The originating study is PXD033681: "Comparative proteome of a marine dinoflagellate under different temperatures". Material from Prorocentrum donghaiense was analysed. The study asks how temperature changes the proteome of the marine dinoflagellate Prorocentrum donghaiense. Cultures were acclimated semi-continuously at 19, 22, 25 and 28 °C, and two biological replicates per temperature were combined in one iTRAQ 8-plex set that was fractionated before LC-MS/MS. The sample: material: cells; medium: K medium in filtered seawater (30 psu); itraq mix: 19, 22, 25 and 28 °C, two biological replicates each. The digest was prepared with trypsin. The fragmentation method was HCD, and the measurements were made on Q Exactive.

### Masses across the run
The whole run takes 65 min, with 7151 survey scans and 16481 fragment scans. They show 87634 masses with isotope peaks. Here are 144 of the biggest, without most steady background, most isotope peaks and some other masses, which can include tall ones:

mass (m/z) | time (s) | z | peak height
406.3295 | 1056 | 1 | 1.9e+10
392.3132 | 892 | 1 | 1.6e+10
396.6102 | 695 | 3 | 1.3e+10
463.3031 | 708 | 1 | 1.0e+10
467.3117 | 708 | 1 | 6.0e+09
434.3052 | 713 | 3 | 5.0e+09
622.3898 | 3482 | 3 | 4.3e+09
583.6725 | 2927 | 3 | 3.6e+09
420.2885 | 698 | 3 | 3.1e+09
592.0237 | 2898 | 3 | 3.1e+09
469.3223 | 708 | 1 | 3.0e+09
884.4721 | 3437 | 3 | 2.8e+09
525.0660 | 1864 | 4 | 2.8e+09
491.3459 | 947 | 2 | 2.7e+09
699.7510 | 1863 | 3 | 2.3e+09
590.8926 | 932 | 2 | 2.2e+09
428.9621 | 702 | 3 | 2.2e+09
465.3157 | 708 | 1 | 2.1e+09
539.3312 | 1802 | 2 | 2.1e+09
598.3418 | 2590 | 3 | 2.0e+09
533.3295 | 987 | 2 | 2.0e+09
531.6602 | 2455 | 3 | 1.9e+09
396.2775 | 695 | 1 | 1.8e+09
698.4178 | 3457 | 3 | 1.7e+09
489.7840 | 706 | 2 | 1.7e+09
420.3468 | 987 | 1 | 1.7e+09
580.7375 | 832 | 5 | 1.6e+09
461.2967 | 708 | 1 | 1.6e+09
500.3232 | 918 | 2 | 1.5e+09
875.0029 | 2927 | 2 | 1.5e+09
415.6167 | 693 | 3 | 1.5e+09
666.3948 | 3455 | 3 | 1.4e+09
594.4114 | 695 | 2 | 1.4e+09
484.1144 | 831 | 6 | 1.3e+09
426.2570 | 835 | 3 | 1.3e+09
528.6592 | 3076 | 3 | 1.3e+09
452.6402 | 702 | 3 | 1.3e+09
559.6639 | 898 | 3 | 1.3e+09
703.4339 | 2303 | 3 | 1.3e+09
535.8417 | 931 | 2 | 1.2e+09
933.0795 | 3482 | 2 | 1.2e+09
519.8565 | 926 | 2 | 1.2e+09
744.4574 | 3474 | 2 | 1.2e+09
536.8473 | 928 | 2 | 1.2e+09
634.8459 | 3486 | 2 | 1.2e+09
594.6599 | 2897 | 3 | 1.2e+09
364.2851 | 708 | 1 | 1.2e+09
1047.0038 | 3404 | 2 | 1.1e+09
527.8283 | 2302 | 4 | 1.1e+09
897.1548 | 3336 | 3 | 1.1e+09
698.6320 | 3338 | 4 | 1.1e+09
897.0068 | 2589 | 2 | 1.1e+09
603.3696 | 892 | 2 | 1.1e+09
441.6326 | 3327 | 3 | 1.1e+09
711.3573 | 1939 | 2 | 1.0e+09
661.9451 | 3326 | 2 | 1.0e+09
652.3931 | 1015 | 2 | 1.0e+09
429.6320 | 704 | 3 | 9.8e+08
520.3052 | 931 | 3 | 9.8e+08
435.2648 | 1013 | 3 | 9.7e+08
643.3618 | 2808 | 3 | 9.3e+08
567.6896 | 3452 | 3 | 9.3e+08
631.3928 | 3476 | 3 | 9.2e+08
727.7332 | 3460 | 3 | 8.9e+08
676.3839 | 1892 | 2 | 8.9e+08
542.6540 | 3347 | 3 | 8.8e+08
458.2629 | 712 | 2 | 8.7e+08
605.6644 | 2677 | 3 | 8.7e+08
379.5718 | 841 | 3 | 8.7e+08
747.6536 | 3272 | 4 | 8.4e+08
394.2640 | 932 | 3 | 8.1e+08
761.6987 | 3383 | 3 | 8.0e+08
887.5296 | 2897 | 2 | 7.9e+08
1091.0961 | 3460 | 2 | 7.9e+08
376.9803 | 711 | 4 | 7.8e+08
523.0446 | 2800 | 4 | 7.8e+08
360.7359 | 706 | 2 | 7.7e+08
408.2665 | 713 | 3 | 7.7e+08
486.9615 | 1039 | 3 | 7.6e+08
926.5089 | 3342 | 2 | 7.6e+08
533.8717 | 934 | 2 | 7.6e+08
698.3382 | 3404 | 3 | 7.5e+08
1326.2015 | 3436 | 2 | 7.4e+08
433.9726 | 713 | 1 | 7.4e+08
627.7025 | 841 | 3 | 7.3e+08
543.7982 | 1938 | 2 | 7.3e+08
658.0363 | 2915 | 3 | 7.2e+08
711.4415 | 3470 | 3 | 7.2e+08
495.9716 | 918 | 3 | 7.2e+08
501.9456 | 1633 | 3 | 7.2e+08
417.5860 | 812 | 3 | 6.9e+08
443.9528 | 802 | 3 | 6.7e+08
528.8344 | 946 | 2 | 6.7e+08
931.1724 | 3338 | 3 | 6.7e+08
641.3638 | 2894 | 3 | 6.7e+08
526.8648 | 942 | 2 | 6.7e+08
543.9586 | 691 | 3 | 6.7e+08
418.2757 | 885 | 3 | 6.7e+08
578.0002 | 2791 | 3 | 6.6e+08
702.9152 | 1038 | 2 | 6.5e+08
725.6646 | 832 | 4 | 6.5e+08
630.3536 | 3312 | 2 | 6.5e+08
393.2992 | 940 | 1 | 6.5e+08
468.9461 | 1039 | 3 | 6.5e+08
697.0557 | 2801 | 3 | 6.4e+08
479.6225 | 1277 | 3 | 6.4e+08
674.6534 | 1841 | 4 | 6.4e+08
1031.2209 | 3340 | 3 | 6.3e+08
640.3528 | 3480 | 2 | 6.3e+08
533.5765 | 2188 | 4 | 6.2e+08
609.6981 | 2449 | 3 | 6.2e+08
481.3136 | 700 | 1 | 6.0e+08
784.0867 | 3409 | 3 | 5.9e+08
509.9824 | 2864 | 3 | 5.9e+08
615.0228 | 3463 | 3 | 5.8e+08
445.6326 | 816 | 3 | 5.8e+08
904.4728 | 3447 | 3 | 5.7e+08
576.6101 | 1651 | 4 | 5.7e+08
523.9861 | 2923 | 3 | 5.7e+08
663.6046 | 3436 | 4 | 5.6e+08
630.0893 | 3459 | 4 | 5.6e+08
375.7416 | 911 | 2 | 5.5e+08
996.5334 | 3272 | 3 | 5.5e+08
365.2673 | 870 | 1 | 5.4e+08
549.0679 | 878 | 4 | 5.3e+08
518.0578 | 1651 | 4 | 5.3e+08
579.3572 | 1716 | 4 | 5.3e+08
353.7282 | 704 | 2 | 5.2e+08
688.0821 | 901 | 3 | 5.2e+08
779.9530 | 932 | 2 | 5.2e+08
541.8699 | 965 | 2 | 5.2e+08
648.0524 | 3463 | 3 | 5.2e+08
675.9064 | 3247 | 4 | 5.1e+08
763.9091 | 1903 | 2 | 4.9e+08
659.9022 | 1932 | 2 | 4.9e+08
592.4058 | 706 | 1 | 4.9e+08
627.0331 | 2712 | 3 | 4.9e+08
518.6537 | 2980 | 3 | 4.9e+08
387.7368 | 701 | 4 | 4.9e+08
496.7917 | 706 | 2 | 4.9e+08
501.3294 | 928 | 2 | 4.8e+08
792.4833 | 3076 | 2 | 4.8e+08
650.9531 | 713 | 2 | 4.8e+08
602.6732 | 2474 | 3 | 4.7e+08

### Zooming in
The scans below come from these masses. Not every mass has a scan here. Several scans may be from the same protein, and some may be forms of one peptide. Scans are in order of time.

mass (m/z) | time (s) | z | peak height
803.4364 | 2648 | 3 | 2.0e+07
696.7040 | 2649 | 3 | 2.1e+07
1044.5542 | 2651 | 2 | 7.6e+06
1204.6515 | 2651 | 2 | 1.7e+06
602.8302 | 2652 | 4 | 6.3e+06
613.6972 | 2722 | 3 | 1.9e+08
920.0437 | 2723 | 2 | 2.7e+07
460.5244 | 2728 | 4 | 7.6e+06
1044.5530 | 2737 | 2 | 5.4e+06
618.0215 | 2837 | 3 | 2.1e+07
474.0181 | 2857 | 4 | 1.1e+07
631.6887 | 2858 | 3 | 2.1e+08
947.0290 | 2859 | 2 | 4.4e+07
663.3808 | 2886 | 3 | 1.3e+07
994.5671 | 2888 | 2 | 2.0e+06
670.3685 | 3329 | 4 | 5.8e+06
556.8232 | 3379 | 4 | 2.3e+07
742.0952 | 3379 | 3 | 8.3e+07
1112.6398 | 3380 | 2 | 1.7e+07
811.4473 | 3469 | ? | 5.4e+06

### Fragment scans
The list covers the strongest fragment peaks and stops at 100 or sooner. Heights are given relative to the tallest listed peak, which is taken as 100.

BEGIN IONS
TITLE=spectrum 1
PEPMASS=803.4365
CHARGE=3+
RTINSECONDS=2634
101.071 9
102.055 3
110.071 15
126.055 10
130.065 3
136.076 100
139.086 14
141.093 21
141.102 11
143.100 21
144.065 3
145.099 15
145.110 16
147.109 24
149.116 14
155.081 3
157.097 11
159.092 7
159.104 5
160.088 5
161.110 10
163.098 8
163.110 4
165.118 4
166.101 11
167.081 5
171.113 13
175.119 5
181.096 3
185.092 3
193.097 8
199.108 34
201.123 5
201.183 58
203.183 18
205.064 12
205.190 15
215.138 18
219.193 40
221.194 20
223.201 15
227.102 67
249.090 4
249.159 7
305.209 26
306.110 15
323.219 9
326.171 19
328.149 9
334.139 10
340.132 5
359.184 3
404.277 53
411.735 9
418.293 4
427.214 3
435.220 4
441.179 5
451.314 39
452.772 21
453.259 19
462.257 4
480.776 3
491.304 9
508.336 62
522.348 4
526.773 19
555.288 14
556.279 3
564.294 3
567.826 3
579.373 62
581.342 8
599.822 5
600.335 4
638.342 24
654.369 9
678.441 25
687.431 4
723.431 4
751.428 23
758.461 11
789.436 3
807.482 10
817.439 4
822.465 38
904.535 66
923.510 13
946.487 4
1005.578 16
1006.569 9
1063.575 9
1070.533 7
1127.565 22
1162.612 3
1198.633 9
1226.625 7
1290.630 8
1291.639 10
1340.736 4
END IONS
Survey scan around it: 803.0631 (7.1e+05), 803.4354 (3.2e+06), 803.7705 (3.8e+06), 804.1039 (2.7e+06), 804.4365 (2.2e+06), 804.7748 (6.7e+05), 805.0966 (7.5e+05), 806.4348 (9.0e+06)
Interpreted peaks:
mz,ion
451.314,y1
508.336,y2
579.373,y3
678.441,y4
807.482,y5
904.535,y6
452.772,y6 2+
1005.578,y7
404.277,b1
491.304,b2
638.342,b3
751.428,b4
822.465,b5
923.510,b6
1070.533,b7
1127.565,b8
1290.630,b9
687.431,b4-CH4SO
758.461,b5-CH4SO
1226.625,b9-CH4SO
723.431,a4
171.113,VA internal
181.096,TP-H2O internal
199.108,TP internal
205.064,M(+15.99)G internal
215.138,IT internal
227.102,PE internal
249.090,TM(+15.99) internal
306.110,TM(+15.99)G internal
326.171,PEV internal
328.149,TPE internal
427.214,TPEV internal
435.220,GYIT internal
102.055,immonium E
136.076,immonium Y
305.209,cleaved tag
1291.639,b9 iso1
Peptide: (+304.21)-VSM(+15.99)LATM(+15.99)GYITPEVAGK(+304.21), probability 0.99
Protein: Uncharacterized protein (PCOR1329_LOCUS16203, A0ABN9R5W7, Prorocentrum cordatum)

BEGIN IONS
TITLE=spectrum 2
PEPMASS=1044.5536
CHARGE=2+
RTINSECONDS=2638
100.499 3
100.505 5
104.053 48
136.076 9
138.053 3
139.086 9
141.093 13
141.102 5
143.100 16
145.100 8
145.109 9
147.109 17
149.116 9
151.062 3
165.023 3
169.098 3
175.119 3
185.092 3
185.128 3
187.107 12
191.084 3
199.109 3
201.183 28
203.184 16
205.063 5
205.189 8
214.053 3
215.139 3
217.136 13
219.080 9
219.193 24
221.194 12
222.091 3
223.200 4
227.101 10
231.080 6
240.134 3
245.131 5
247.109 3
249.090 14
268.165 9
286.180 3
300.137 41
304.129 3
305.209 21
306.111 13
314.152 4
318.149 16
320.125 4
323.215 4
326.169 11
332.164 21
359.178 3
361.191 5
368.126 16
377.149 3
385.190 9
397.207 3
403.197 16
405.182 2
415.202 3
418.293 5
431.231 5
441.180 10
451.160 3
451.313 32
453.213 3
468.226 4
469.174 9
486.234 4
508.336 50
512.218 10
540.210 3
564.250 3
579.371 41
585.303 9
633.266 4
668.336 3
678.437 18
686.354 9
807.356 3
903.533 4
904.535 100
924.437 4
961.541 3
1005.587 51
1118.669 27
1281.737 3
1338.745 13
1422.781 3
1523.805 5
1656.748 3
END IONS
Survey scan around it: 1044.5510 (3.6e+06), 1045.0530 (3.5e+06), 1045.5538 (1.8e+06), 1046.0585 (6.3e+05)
Relative to scan 1, this peptide measures about 320.20 Da lighter. The peaks in common include that scan's y1, y2, y3, y4, y6 and y7. Moved by the same mass: that scan's b3 to 318.149, b4 to 431.231.
Interpreted peaks:
mz,ion
451.313,y1
508.336,y2
579.371,y3
678.437,y4
904.535,y6
1005.587,y7
1118.669,y8
1281.737,y9
1338.745,y10
187.107,b2
318.149,b3
431.231,b4
169.098,b2-H2O
300.137,b3-H2O
585.303,b6-H2O
686.354,b7-CH4SO
185.128,LA internal
191.084,SM-CO internal
199.109,TP internal
205.063,M(+15.99)G internal
215.139,IT internal
217.136,ML-CO internal
219.080,SM internal
227.101,PE internal
231.080,TM(+15.99)-H2O internal
245.131,ML internal
249.090,TM(+15.99) internal
306.111,TM(+15.99)G internal
314.152,SML-H2O internal
320.125,ATM(+15.99) internal
326.169,PEV internal
332.164,SML internal
368.126,M(+15.99)GY internal
377.149,ATM(+15.99)G internal
397.207,PEVA internal
403.197,SMLA internal
469.174,TM(+15.99)GY internal
104.053,immonium M
136.076,immonium Y
305.209,cleaved tag
Peptide: VSMLATM(+15.99)GYITPEVAGK(+304.21), probability 0.99
Protein: Uncharacterized protein (PCOR1329_LOCUS16203, A0ABN9R5W7, Prorocentrum cordatum)

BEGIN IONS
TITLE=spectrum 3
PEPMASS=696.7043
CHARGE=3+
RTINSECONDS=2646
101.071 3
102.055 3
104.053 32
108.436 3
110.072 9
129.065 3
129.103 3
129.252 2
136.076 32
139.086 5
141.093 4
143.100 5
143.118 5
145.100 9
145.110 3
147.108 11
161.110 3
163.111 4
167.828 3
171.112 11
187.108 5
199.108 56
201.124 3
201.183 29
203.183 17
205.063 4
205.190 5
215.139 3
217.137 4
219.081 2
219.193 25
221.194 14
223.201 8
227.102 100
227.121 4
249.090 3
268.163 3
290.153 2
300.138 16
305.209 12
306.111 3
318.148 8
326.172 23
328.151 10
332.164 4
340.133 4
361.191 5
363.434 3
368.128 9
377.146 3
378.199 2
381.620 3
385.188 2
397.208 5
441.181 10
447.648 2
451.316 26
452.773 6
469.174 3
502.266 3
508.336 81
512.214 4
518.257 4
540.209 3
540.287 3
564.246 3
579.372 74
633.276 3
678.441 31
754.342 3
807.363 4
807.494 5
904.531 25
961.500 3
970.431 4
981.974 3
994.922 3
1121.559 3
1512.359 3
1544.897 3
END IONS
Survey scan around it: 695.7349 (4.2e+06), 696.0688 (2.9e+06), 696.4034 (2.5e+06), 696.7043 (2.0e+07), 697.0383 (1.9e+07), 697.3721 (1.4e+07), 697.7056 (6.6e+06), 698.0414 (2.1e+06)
Same neutral mass as scan 2, at another charge and at about the same time. Shared peaks include scan 2's b2, b3, y1, y2, y3, y4 and y6.
Interpreted peaks:
mz,ion
451.316,y1
508.336,y2
579.372,y3
678.441,y4
807.494,y5
904.531,y6
452.773,y6 2+
187.108,b2
318.148,b3
502.266,b5
807.363,b8
970.431,b9
300.138,b3-H2O
290.153,a3
101.071,AG-CO internal
129.065,AG internal
143.118,VA-CO internal
171.112,VA internal
199.108,TP internal
205.063,M(+15.99)G internal
215.139,IT internal
227.102,PE internal
249.090,TM(+15.99) internal
306.111,TM(+15.99)G internal
326.172,PEV internal
328.151,TPE internal
332.164,SML internal
368.128,M(+15.99)GY internal
377.146,ATM(+15.99)G internal
378.199,YIT internal
397.208,PEVA internal
469.174,TM(+15.99)GY internal
102.055,immonium E
104.053,immonium M
136.076,immonium Y
305.209,cleaved tag
Peptide: VSMLATM(+15.99)GYITPEVAGK(+304.21), probability 0.99
Protein: Uncharacterized protein (PCOR1329_LOCUS16203, A0ABN9R5W7, Prorocentrum cordatum)

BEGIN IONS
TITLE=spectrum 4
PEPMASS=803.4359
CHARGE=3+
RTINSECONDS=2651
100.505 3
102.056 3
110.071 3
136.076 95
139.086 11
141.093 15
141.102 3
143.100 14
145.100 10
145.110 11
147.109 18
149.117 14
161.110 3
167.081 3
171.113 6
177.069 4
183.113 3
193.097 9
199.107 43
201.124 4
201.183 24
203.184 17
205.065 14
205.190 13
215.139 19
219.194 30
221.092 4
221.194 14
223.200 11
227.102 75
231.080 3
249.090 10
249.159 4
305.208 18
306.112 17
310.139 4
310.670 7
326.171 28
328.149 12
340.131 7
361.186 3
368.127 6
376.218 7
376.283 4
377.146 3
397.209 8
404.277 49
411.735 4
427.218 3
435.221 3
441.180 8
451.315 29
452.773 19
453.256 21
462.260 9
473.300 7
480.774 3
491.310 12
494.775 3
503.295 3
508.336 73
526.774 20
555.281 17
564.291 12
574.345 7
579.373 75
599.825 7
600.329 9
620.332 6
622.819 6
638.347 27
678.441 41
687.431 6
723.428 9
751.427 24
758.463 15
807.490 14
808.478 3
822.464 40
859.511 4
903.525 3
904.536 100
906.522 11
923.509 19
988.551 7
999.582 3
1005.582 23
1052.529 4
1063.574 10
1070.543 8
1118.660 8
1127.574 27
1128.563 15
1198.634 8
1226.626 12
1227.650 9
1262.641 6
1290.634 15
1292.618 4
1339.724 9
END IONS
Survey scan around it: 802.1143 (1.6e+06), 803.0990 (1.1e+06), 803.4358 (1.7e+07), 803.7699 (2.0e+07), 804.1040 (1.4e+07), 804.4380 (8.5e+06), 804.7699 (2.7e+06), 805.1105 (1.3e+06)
The same precursor as scan 1 and at about the same time. Recurring here: scan 1's y1, y2, y3, y4, y5, y6, y6 2+ and y7.
Interpreted peaks:
mz,ion
451.315,y1
508.336,y2
579.373,y3
678.441,y4
807.490,y5
904.536,y6
452.773,y6 2+
1005.582,y7
503.295,y7 2+
1118.660,y8
404.277,b1
491.310,b2
638.347,b3
751.427,b4
822.464,b5
923.509,b6
1070.543,b7
1127.574,b8
1290.634,b9
988.551,y7-NH3
494.775,y7-NH3 2+
473.300,b2-H2O
574.345,b3-CH4SO
620.332,b3-H2O
687.431,b4-CH4SO
758.463,b5-CH4SO
859.511,b6-CH4SO
1052.529,b7-H2O
1063.574,b8-CH4SO
1226.626,b9-CH4SO
376.283,a1
723.428,a4
1262.641,a9
171.113,VA internal
177.069,M(+15.99)G-CO internal
193.097,GY-CO internal
199.107,TP internal
205.065,M(+15.99)G internal
215.139,IT internal
221.092,GY internal
227.102,PE internal
231.080,TM(+15.99)-H2O internal
249.090,TM(+15.99) internal
306.112,TM(+15.99)G internal
310.139,TPE-H2O internal
326.171,PEV internal
328.149,TPE internal
368.127,M(+15.99)GY internal
377.146,ATM(+15.99)G internal
397.209,PEVA internal
427.218,TPEV internal
435.221,GYIT internal
102.056,immonium E
136.076,immonium Y
305.208,cleaved tag
Peptide: (+304.21)-VSM(+15.99)LATM(+15.99)GYITPEVAGK(+304.21), probability 0.99
Protein: Uncharacterized protein (PCOR1329_LOCUS16203, A0ABN9R5W7, Prorocentrum cordatum)

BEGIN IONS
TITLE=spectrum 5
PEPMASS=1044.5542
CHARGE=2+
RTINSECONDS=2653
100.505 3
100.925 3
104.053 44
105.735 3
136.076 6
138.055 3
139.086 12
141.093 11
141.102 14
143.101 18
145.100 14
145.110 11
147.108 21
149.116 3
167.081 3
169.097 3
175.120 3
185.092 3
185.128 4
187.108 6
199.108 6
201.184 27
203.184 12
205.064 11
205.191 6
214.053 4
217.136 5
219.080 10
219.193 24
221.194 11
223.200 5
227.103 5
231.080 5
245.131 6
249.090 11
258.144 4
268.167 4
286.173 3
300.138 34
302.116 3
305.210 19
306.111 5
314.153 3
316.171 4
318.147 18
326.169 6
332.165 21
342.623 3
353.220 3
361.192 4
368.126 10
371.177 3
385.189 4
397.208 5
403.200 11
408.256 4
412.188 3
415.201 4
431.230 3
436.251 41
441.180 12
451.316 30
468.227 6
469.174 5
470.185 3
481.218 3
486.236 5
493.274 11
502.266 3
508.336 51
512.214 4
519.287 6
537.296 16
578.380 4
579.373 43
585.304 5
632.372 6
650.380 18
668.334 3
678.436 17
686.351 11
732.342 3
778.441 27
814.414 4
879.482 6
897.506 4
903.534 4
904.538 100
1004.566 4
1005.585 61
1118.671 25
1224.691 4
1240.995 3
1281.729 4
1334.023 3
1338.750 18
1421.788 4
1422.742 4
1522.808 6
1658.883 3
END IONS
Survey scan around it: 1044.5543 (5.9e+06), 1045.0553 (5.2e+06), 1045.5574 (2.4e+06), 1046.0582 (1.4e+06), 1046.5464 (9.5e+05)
Same precursor as scan 2 and at about the same time. Recurring here: scan 2's y2, y3, y4, y6, y7, y8, y9 and y10.
Interpreted peaks:
mz,ion
451.316,y1
508.336,y2
579.373,y3
678.436,y4
904.538,y6
1005.585,y7
1118.671,y8
1281.729,y9
1338.750,y10
187.108,b2
318.147,b3
431.230,b4
502.266,b5
632.372,y9-H2O 2+
1421.788,y11-CH4SO
169.097,b2-H2O
300.138,b3-H2O
585.304,b6-H2O
686.351,b7-CH4SO
732.342,b7-H2O
185.128,LA internal
199.108,TP internal
205.064,M(+15.99)G internal
217.136,ML-CO internal
219.080,SM internal
227.103,PE internal
231.080,TM(+15.99)-H2O internal
245.131,ML internal
249.090,TM(+15.99) internal
268.167,LAT-H2O internal
286.173,LAT internal
306.111,TM(+15.99)G internal
326.169,PEV internal
368.126,M(+15.99)GY internal
397.208,PEVA internal
403.200,SMLA internal
469.174,TM(+15.99)GY internal
104.053,immonium M
136.076,immonium Y
305.210,cleaved tag
Peptide: VSMLATM(+15.99)GYITPEVAGK(+304.21), probability 0.99
Protein: Uncharacterized protein (PCOR1329_LOCUS16203, A0ABN9R5W7, Prorocentrum cordatum)

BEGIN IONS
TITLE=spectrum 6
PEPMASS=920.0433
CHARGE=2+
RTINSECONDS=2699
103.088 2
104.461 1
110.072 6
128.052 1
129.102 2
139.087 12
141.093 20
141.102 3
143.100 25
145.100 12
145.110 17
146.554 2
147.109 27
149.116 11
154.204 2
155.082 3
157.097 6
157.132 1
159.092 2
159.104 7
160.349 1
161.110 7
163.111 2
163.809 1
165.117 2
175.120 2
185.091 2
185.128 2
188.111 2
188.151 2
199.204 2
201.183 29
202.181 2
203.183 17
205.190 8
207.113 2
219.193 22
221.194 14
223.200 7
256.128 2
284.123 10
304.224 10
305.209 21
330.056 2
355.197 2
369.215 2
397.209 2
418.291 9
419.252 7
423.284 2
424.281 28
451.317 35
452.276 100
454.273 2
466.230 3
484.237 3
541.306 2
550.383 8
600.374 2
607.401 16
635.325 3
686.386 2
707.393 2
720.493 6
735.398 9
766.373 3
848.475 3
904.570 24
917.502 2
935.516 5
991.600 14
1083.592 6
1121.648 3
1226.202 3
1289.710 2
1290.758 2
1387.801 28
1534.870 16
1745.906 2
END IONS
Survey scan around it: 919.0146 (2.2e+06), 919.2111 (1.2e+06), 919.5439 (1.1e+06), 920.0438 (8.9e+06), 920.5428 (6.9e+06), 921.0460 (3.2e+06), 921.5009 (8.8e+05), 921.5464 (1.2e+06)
Interpreted peaks:
mz,ion
451.317,y1
550.383,y2
607.401,y3
720.493,y4
904.570,y6
991.600,y7
1290.758,y10
1387.801,y11
452.276,b1
735.398,b4
848.475,b5
935.516,b6
1289.710,b10
917.502,b6-H2O
424.281,a1
129.102,GV-CO internal
155.082,PG internal
157.097,GV internal
185.091,SP internal
284.123,PGE internal
355.197,PSLG internal
484.237,PGEIS internal
305.209,cleaved tag
Peptide: (+304.21)-FPGEISPSLGVK(+304.21), probability 0.55; alternatively (+304.21)-FPGELSPSLGVK(+304.21), probability 0.40
Protein: Uncharacterized protein (PCOR1329_LOCUS16203, A0ABN9R5W7, Prorocentrum cordatum)

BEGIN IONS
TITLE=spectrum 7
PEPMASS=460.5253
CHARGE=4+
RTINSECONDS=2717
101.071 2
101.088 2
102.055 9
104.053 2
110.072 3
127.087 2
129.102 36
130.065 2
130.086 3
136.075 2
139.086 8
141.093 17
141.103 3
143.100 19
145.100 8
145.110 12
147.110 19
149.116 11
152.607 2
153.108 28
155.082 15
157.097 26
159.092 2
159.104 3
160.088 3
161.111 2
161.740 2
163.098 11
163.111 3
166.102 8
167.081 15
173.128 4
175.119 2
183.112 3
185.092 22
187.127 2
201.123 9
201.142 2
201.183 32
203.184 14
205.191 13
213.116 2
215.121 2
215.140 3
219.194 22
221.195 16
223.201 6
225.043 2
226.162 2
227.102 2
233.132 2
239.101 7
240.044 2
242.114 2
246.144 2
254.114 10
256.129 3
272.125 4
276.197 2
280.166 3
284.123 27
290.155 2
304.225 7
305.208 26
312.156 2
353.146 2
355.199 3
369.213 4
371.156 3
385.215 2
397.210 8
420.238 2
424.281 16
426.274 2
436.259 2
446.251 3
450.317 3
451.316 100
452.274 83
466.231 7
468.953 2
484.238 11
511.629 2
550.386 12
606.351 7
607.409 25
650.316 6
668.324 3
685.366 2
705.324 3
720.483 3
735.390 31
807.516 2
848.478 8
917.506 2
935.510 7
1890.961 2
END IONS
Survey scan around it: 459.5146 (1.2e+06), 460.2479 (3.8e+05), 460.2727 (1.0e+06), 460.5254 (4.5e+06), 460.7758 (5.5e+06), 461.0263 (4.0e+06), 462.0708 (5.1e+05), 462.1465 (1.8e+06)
Interpreted peaks:
mz,ion
451.316,y1
226.162,y1 2+
550.386,y2
607.409,y3
720.483,y4
807.516,y5
452.274,b1
606.351,b3
735.390,b4
848.478,b5
935.510,b6
917.506,b6-H2O
424.281,a1
254.114,SPS-H2O internal
272.125,SPS internal
284.123,PGE internal
484.238,PGEIS internal
102.055,immonium E
305.208,cleaved tag
Peptide: (+304.21)-FPGEISPSLGVK(+304.21), probability 0.55; alternatively (+304.21)-FPGELSPSLGVK(+304.21), probability 0.40
Protein: Uncharacterized protein (PCOR1329_LOCUS16203, A0ABN9R5W7, Prorocentrum cordatum)

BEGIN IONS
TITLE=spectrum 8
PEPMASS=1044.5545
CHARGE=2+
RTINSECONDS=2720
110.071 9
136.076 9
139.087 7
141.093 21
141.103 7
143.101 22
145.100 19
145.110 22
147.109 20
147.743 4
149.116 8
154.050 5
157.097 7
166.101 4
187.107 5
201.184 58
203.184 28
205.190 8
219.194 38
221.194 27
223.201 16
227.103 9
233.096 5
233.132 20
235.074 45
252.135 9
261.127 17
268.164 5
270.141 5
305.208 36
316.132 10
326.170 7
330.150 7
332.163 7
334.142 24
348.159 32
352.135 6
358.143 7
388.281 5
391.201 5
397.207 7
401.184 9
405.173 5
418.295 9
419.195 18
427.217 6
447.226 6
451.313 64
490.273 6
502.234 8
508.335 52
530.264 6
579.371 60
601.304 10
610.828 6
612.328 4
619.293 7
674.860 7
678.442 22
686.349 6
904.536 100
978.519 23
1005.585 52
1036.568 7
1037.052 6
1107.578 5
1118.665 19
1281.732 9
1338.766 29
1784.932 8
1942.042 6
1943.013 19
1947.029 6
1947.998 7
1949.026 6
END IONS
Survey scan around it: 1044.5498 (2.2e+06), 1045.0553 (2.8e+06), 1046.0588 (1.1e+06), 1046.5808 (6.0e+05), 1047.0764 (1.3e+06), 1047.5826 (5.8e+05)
Same precursor as scan 5. A modification may sit on another residue here, which would move the fragments between the two sites. Shared peaks include that scan's y2, y3, y4, y6, y7, y8, y9 and y10.
Interpreted peaks:
mz,ion
451.313,y1
508.335,y2
579.371,y3
678.442,y4
904.536,y6
1005.585,y7
1118.665,y8
1281.732,y9
1338.766,y10
187.107,b2
334.142,b3
447.226,b4
270.141,b3-CH4SO
316.132,b3-H2O
601.304,b6-H2O
686.349,b7-CH4SO
326.170,PEV internal
330.150,SM(+15.99)L-H2O internal
332.163,M(+15.99)LA internal
348.159,SM(+15.99)L internal
397.207,PEVA internal
419.195,SM(+15.99)LA internal
427.217,TPEV internal
136.076,immonium Y
Peptide: VSM(+15.99)LATMGYITPEVAGK(+304.21), probability 0.99
Protein: Uncharacterized protein (PCOR1329_LOCUS16203, A0ABN9R5W7, Prorocentrum cordatum)

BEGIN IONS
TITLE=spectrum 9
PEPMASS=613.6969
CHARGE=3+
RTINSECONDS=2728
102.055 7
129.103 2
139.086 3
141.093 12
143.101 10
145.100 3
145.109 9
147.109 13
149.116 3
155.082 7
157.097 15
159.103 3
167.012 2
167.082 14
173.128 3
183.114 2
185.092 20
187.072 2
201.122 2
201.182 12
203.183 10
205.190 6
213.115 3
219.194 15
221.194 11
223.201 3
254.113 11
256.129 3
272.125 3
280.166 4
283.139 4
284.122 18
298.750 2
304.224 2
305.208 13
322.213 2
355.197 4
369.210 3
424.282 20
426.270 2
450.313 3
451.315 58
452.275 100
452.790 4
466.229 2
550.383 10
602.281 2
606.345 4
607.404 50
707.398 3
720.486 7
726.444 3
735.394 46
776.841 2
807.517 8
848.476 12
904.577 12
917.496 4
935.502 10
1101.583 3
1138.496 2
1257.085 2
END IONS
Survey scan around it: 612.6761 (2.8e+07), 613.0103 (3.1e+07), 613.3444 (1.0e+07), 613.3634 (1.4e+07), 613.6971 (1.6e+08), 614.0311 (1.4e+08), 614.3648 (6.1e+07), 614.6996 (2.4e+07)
Interpreted peaks:
mz,ion
451.315,y1
550.383,y2
607.404,y3
720.486,y4
807.517,y5
904.577,y6
452.790,y6 2+
452.275,b1
606.345,b3
735.394,b4
848.476,b5
935.502,b6
917.496,b6-H2O
1101.583,b8-H2O
424.282,a1
707.398,a4
129.103,GV-CO internal
155.082,PG internal
157.097,GV internal
167.082,SP-H2O internal
173.128,IS-CO internal
185.092,SP internal
201.122,IS internal
284.122,PGE internal
355.197,PSLG internal
102.055,immonium E
305.208,cleaved tag
Peptide: (+304.21)-FPGEISPSLGVK(+304.21), probability 0.55; alternatively (+304.21)-FPGELSPSLGVK(+304.21), probability 0.40
Protein: Uncharacterized protein (PCOR1329_LOCUS16203, A0ABN9R5W7, Prorocentrum cordatum)

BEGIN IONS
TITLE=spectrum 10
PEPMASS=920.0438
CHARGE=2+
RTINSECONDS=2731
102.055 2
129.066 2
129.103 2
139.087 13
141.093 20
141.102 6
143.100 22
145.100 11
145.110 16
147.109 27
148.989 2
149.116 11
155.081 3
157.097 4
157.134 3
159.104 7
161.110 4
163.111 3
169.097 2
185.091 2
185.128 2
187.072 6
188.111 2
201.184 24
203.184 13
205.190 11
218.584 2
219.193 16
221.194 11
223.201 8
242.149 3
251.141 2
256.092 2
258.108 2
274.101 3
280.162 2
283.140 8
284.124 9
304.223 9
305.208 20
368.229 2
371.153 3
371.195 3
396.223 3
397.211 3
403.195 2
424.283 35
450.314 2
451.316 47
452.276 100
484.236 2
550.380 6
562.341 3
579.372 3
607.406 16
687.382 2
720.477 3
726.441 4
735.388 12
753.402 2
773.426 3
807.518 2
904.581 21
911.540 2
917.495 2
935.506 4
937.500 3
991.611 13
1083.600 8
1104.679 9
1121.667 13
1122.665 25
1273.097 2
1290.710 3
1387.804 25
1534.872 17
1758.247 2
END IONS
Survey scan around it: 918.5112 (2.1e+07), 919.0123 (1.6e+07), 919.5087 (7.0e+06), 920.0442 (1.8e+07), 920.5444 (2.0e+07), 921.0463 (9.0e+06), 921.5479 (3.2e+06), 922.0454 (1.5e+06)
Interpreted peaks:
mz,ion
451.316,y1
550.380,y2
607.406,y3
720.477,y4
807.518,y5
904.581,y6
991.611,y7
1104.679,y8
1387.804,y11
452.276,b1
735.388,b4
935.506,b6
917.495,b6-H2O
424.283,a1
911.540,p-NH3 2+
129.103,GV-CO internal
155.081,PG internal
157.097,GV internal
185.091,SP internal
284.124,PGE internal
484.236,PGEIS internal
102.055,immonium E
305.208,cleaved tag
Peptide: (+304.21)-FPGEISPSLGVK(+304.21), probability 0.55; alternatively (+304.21)-FPGELSPSLGVK(+304.21), probability 0.40
Protein: Uncharacterized protein (PCOR1329_LOCUS16203, A0ABN9R5W7, Prorocentrum cordatum)

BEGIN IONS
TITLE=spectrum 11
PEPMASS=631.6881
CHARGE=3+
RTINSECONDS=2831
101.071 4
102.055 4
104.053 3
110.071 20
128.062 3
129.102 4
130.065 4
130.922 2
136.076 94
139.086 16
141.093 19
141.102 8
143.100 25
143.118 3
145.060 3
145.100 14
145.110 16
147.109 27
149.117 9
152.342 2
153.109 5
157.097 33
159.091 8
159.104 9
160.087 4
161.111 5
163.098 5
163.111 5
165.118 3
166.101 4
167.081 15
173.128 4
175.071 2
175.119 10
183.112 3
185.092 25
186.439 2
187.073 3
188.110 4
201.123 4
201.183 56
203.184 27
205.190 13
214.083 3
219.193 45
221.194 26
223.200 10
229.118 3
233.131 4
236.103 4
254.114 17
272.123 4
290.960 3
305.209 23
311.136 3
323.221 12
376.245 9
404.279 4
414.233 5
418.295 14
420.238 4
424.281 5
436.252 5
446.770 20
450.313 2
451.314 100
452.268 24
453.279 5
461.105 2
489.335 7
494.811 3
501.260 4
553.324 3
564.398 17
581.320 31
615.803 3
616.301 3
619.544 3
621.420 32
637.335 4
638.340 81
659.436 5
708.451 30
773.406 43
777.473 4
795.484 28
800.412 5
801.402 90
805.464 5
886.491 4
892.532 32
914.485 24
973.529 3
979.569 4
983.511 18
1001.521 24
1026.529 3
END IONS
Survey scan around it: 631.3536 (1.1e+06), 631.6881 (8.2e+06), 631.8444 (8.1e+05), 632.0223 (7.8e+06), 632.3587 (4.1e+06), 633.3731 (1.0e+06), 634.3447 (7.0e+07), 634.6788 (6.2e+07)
Interpreted peaks:
mz,ion
451.314,y1
564.398,y2
621.420,y3
708.451,y4
795.484,y5
892.532,y6
446.770,y6 2+
979.569,y7
581.320,b2
638.340,b3
801.402,b4
914.485,b5
1001.521,b6
777.473,y5-H2O
983.511,b6-H2O
424.281,a1
553.324,a2
773.406,a4
886.491,a5
973.529,a6
145.060,SG internal
157.097,SP-CO internal
167.081,SP-H2O internal
173.128,LS-CO internal
175.071,SS internal
183.112,LS-H2O internal
185.092,SP internal
201.123,LS internal
254.114,SPS-H2O internal
272.123,SPS internal
102.055,immonium E
136.076,immonium Y
305.209,cleaved tag
Peptide: (+304.21)-FEGYLSPSSGLK(+304.21), probability 0.99
Protein: Uncharacterized protein (PCOR1329_LOCUS16203, A0ABN9R5W7, Prorocentrum cordatum)

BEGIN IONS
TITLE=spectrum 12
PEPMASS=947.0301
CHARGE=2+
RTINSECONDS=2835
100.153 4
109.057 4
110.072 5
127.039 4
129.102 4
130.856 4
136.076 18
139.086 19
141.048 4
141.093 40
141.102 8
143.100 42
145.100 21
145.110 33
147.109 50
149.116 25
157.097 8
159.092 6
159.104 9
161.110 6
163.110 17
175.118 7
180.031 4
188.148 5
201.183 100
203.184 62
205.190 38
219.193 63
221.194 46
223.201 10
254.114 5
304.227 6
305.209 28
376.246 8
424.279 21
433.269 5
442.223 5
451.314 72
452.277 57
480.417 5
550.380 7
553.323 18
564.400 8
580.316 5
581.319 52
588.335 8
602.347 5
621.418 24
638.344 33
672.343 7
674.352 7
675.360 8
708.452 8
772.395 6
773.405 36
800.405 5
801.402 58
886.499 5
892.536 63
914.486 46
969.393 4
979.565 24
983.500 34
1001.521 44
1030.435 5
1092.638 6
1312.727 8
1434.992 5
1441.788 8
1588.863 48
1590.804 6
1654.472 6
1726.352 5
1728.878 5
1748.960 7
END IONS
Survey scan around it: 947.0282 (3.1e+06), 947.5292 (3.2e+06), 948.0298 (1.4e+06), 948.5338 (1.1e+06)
Same neutral mass as scan 11, in a different charge state and at about the same time. Recurring here: that scan's b5, b6, y1, y2, y3, y4, y6 and y7.
Interpreted peaks:
mz,ion
451.314,y1
564.400,y2
621.418,y3
708.452,y4
892.536,y6
979.565,y7
1092.638,y8
1312.727,y10
1441.788,y11
452.277,b1
581.319,b2
638.344,b3
801.402,b4
914.486,b5
1001.521,b6
983.500,b6-H2O
424.279,a1
553.323,a2
773.405,a4
136.076,immonium Y
305.209,cleaved tag
Peptide: (+304.21)-FEGYLSPSSGLK(+304.21), probability 0.99
Protein: Uncharacterized protein (PCOR1329_LOCUS16203, A0ABN9R5W7, Prorocentrum cordatum)

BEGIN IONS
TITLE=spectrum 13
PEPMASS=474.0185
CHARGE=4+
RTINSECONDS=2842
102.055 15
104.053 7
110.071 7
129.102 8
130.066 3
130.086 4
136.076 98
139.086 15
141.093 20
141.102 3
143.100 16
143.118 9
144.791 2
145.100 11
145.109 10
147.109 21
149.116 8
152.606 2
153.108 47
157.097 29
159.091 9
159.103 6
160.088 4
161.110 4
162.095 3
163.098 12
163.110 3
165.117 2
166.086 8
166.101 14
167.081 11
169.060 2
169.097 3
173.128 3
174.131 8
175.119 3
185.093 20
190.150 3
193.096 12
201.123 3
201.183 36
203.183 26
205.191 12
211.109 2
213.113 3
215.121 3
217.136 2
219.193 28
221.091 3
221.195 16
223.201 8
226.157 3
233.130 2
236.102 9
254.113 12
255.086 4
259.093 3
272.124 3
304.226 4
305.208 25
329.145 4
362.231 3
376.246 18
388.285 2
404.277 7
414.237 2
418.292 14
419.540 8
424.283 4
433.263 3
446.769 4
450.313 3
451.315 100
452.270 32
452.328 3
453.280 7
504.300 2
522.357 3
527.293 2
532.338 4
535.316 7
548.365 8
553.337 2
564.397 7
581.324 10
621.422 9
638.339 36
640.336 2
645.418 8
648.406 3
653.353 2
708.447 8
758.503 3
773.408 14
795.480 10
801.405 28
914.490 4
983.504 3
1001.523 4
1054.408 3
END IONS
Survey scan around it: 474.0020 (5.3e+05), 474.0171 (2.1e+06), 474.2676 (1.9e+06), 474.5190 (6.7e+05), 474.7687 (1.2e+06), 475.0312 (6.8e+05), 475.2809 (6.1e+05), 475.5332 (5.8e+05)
Same neutral mass as scan 12, at another charge and at about the same time. Recurring here: that scan's b3, b4, b5, b6, y1, y2, y3 and y4.
Interpreted peaks:
mz,ion
451.315,y1
226.157,y1 2+
564.397,y2
621.422,y3
708.447,y4
795.480,y5
446.769,y6 2+
452.270,b1
581.324,b2
638.339,b3
801.405,b4
914.490,b5
1001.523,b6
983.504,b6-H2O
424.283,a1
553.337,a2
773.408,a4
254.113,SPS-H2O internal
272.124,SPS internal
329.145,PSSG internal
102.055,immonium E
136.076,immonium Y
305.208,cleaved tag
Peptide: (+304.21)-FEGYLSPSSGLK(+304.21), probability 0.99
Protein: Uncharacterized protein (PCOR1329_LOCUS16203, A0ABN9R5W7, Prorocentrum cordatum)

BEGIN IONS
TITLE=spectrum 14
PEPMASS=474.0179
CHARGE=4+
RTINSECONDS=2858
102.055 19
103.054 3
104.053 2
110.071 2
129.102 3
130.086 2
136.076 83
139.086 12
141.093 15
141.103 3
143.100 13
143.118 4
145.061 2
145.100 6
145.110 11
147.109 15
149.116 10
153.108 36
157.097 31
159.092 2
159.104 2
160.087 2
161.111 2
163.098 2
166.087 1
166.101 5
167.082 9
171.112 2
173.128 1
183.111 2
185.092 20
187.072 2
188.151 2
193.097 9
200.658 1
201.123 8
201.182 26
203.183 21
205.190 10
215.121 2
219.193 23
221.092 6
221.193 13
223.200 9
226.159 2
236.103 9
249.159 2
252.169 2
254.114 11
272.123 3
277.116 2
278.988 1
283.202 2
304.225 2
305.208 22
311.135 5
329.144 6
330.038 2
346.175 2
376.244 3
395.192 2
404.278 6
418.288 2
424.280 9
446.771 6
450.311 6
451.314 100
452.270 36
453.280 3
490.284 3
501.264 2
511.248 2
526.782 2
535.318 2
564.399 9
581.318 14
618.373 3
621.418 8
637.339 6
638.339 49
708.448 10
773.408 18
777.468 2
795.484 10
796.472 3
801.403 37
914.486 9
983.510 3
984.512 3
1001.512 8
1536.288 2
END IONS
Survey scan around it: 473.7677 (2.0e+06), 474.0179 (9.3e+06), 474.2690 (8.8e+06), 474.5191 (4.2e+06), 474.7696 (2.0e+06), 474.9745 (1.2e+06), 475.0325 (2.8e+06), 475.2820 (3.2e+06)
The same neutral mass as scan 11, in a different charge state and at about the same time. Recurring here: that scan's b5, b6, y1, y2, y3, y4, y5 and y6 2+.
Interpreted peaks:
mz,ion
451.314,y1
226.159,y1 2+
564.399,y2
621.418,y3
708.448,y4
795.484,y5
446.771,y6 2+
490.284,y7 2+
452.270,b1
581.318,b2
638.339,b3
801.403,b4
914.486,b5
1001.512,b6
777.468,y5-H2O
983.510,b6-H2O
424.280,a1
773.408,a4
143.118,GL-CO internal
145.061,SG internal
157.097,SP-CO internal
167.082,SP-H2O internal
171.112,GL internal
173.128,LS-CO internal
183.111,LS-H2O internal
185.092,SP internal
187.072,EG internal
193.097,GY-CO internal
201.123,LS internal
221.092,GY internal
272.123,SPS internal
329.144,PSSG internal
102.055,immonium E
136.076,immonium Y
305.208,cleaved tag
984.512,b6-H2O iso1
Peptide: (+304.21)-FEGYLSPSSGLK(+304.21), probability 0.99
Protein: Uncharacterized protein (PCOR1329_LOCUS16203, A0ABN9R5W7, Prorocentrum cordatum)

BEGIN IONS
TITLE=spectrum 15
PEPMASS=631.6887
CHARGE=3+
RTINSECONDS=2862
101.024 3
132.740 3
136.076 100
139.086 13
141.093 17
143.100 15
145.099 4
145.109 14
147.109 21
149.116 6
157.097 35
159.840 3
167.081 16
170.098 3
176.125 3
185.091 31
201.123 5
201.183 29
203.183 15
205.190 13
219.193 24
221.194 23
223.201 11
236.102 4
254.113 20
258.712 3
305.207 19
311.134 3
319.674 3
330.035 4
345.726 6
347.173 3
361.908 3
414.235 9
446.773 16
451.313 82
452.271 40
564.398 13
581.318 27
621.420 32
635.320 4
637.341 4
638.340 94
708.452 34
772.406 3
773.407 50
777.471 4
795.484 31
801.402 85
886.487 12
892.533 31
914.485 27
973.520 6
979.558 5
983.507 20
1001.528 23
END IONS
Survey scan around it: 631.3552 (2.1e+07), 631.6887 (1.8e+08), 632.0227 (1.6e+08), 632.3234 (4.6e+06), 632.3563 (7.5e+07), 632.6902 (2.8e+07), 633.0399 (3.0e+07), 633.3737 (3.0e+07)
Same neutral mass as scan 13, in a different charge state and at about the same time. Shared peaks include scan 13's b5, b6, y1, y2, y3, y4, y5 and y6 2+.
Interpreted peaks:
mz,ion
451.313,y1
564.398,y2
621.420,y3
708.452,y4
795.484,y5
892.533,y6
446.773,y6 2+
979.558,y7
452.271,b1
581.318,b2
638.340,b3
801.402,b4
914.485,b5
1001.528,b6
345.726,y4-H2O 2+
777.471,y5-H2O
983.507,b6-H2O
773.407,a4
886.487,a5
973.520,a6
157.097,SP-CO internal
167.081,SP-H2O internal
185.091,SP internal
201.123,LS internal
136.076,immonium Y
Peptide: (+304.21)-FEGYLSPSSGLK(+304.21), probability 0.99
Protein: Uncharacterized protein (PCOR1329_LOCUS16203, A0ABN9R5W7, Prorocentrum cordatum)

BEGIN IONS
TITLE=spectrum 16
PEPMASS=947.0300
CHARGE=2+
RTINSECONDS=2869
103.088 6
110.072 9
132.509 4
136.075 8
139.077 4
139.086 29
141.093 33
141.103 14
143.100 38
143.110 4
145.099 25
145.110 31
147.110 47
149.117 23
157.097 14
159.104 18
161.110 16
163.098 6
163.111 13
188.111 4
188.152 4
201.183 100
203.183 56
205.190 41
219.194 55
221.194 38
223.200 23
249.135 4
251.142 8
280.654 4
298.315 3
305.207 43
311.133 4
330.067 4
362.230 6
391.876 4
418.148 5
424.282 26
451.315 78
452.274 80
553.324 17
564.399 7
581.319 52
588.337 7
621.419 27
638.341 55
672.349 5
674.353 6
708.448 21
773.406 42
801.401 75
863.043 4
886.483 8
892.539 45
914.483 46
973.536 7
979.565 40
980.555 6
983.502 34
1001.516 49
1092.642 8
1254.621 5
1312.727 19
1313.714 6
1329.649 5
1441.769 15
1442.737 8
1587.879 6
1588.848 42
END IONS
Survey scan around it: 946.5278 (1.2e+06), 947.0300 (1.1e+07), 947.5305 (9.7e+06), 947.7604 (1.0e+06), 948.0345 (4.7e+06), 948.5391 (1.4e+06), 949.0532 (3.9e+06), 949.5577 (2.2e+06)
Same precursor as scan 12. Recurring here: that scan's y2, y3, y4, y6, y7, y8, y10 and y11.
Interpreted peaks:
mz,ion
451.315,y1
564.399,y2
621.419,y3
708.448,y4
892.539,y6
979.565,y7
1092.642,y8
1312.727,y10
1441.769,y11
452.274,b1
581.319,b2
638.341,b3
801.401,b4
914.483,b5
1001.516,b6
1329.649,b10
1442.737,b11
983.502,b6-H2O
1254.621,b9-H2O
424.282,a1
553.324,a2
773.406,a4
136.075,immonium Y
305.207,cleaved tag
Peptide: (+304.21)-FEGYLSPSSGLK(+304.21), probability 0.99
Protein: Uncharacterized protein (PCOR1329_LOCUS16203, A0ABN9R5W7, Prorocentrum cordatum)

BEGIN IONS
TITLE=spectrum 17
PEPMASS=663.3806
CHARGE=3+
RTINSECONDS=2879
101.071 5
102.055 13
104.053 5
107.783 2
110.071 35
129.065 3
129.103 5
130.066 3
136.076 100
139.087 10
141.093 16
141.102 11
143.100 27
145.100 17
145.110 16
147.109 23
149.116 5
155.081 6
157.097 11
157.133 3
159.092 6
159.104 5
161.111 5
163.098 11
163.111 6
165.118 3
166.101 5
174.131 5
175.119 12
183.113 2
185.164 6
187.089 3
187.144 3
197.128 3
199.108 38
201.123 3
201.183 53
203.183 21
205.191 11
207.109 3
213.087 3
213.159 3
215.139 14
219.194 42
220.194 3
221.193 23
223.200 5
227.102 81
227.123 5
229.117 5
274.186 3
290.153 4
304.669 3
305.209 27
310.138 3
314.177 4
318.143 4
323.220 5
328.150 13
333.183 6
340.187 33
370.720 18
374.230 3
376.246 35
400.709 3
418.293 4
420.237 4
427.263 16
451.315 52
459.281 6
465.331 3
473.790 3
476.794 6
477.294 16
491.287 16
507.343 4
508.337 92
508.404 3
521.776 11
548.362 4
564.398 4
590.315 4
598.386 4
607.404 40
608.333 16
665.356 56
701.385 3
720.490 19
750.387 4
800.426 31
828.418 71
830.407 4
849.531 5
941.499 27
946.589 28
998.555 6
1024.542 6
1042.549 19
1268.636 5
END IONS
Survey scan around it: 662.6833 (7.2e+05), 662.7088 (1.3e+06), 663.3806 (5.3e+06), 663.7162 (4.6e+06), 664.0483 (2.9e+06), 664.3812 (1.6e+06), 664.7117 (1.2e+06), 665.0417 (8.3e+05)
Interpreted peaks:
mz,ion
451.315,y1
508.337,y2
607.404,y3
720.490,y4
849.531,y5
946.589,y6
473.790,y6 2+
376.246,b1
477.294,b2
608.333,b3
665.356,b4
828.418,b5
941.499,b6
1042.549,b7
1268.636,b9
459.281,b2-H2O
1024.542,b7-H2O
800.426,a5
129.103,VG-CO internal
157.097,VG internal
185.164,LV-CO internal
187.144,IT-CO internal
197.128,IT-H2O internal
199.108,TP internal
213.159,LV internal
215.139,IT internal
227.102,PE internal
310.138,TPE-H2O internal
328.150,TPE internal
340.187,PEL internal
102.055,immonium E
104.053,immonium M
136.076,immonium Y
305.209,cleaved tag
Peptide: (+304.21)-ATMGYITPELVGK(+304.21), probability 0.99
Protein: Uncharacterized protein (PCOR1329_LOCUS16203, A0ABN9R5W7, Prorocentrum cordatum)

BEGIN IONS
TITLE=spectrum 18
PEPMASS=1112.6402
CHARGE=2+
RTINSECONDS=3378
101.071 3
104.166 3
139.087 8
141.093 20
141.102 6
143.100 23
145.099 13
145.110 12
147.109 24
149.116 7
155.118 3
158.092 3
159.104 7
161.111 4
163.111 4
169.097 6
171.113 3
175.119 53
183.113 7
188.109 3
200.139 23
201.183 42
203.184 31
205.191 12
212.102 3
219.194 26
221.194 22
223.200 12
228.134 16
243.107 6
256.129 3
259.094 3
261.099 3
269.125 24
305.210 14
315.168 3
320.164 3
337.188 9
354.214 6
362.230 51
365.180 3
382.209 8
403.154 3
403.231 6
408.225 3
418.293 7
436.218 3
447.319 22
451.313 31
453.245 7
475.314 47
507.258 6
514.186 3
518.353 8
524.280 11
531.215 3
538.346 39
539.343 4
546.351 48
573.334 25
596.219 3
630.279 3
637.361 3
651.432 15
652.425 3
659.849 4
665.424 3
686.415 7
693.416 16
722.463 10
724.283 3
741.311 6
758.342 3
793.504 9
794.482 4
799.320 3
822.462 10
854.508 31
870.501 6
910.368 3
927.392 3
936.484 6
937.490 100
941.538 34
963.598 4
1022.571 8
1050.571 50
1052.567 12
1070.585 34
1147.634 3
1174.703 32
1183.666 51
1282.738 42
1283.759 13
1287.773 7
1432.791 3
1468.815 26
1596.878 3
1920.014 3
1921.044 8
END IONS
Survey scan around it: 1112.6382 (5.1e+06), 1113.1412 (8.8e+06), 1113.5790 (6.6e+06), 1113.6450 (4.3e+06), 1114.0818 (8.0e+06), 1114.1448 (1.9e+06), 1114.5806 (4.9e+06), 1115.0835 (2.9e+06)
Interpreted peaks:
mz,ion
451.313,y1
538.346,y2
651.432,y3
722.463,y4
793.504,y5
963.598,y7
1174.703,y9
1287.773,y10
362.230,b1
475.314,b2
546.351,b3
693.416,b4
822.462,b5
937.490,b6
1050.571,b7
1147.634,b8
447.319,a2
518.353,a3
665.424,a4
1022.571,a7
269.125,PNG internal
382.209,IPNG internal
453.245,PNGLA internal
524.280,PNGLAA internal
305.210,cleaved tag
Peptide: (+304.21)-GLAFEDIPNGLAAISK(+304.21), probability 0.99
Protein: a variant or close relative of Uncharacterized protein (PCOR1329_LOCUS16203, A0ABN9R5W7, Prorocentrum cordatum)

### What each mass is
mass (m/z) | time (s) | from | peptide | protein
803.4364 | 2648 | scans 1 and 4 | (+304.21)-VSM(+15.99)LATM(+15.99)GYITPEVAGK(+304.21) | Uncharacterized protein (A0ABN9R5W7)
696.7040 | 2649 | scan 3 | VSMLATM(+15.99)GYITPEVAGK(+304.21) | Uncharacterized protein (A0ABN9R5W7)
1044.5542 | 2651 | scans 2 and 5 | VSMLATM(+15.99)GYITPEVAGK(+304.21) | Uncharacterized protein (A0ABN9R5W7)
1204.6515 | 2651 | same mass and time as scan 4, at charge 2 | (+304.21)-VSM(+15.99)LATM(+15.99)GYITPEVAGK(+304.21) | Uncharacterized protein (A0ABN9R5W7)
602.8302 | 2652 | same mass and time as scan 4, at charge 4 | (+304.21)-VSM(+15.99)LATM(+15.99)GYITPEVAGK(+304.21) | Uncharacterized protein (A0ABN9R5W7)
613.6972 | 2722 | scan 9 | (+304.21)-FPGEISPSLGVK(+304.21) (I or L uncertain) | Uncharacterized protein (A0ABN9R5W7)
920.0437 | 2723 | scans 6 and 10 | (+304.21)-FPGEISPSLGVK(+304.21) (I or L uncertain) | Uncharacterized protein (A0ABN9R5W7)
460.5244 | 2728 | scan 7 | (+304.21)-FPGEISPSLGVK(+304.21) (I or L uncertain) | Uncharacterized protein (A0ABN9R5W7)
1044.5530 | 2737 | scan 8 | VSM(+15.99)LATMGYITPEVAGK(+304.21) | Uncharacterized protein (A0ABN9R5W7)
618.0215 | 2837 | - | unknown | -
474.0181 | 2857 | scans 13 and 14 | (+304.21)-FEGYLSPSSGLK(+304.21) | Uncharacterized protein (A0ABN9R5W7)
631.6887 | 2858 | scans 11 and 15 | (+304.21)-FEGYLSPSSGLK(+304.21) | Uncharacterized protein (A0ABN9R5W7)
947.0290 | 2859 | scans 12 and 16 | (+304.21)-FEGYLSPSSGLK(+304.21) | Uncharacterized protein (A0ABN9R5W7)
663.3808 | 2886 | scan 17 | (+304.21)-ATMGYITPELVGK(+304.21) | Uncharacterized protein (A0ABN9R5W7)
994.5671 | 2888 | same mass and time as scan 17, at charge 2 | (+304.21)-ATMGYITPELVGK(+304.21) | Uncharacterized protein (A0ABN9R5W7)
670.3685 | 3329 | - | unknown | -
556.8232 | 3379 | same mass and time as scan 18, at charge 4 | (+304.21)-GLAFEDIPNGLAAISK(+304.21) | a variant or close relative of Uncharacterized protein (A0ABN9R5W7)
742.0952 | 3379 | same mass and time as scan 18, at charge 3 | (+304.21)-GLAFEDIPNGLAAISK(+304.21) | a variant or close relative of Uncharacterized protein (A0ABN9R5W7)
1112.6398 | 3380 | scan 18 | (+304.21)-GLAFEDIPNGLAAISK(+304.21) | a variant or close relative of Uncharacterized protein (A0ABN9R5W7)
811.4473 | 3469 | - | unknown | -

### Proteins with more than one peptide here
- Scans 1, 2, 3, 4, 5, 6, 7, 8, 9, 10, 11, 12, 13, 14, 15, 16, 17 and 18: 5 peptides of Uncharacterized protein (PCOR1329_LOCUS16203, A0ABN9R5W7, Prorocentrum cordatum) or of its close relatives.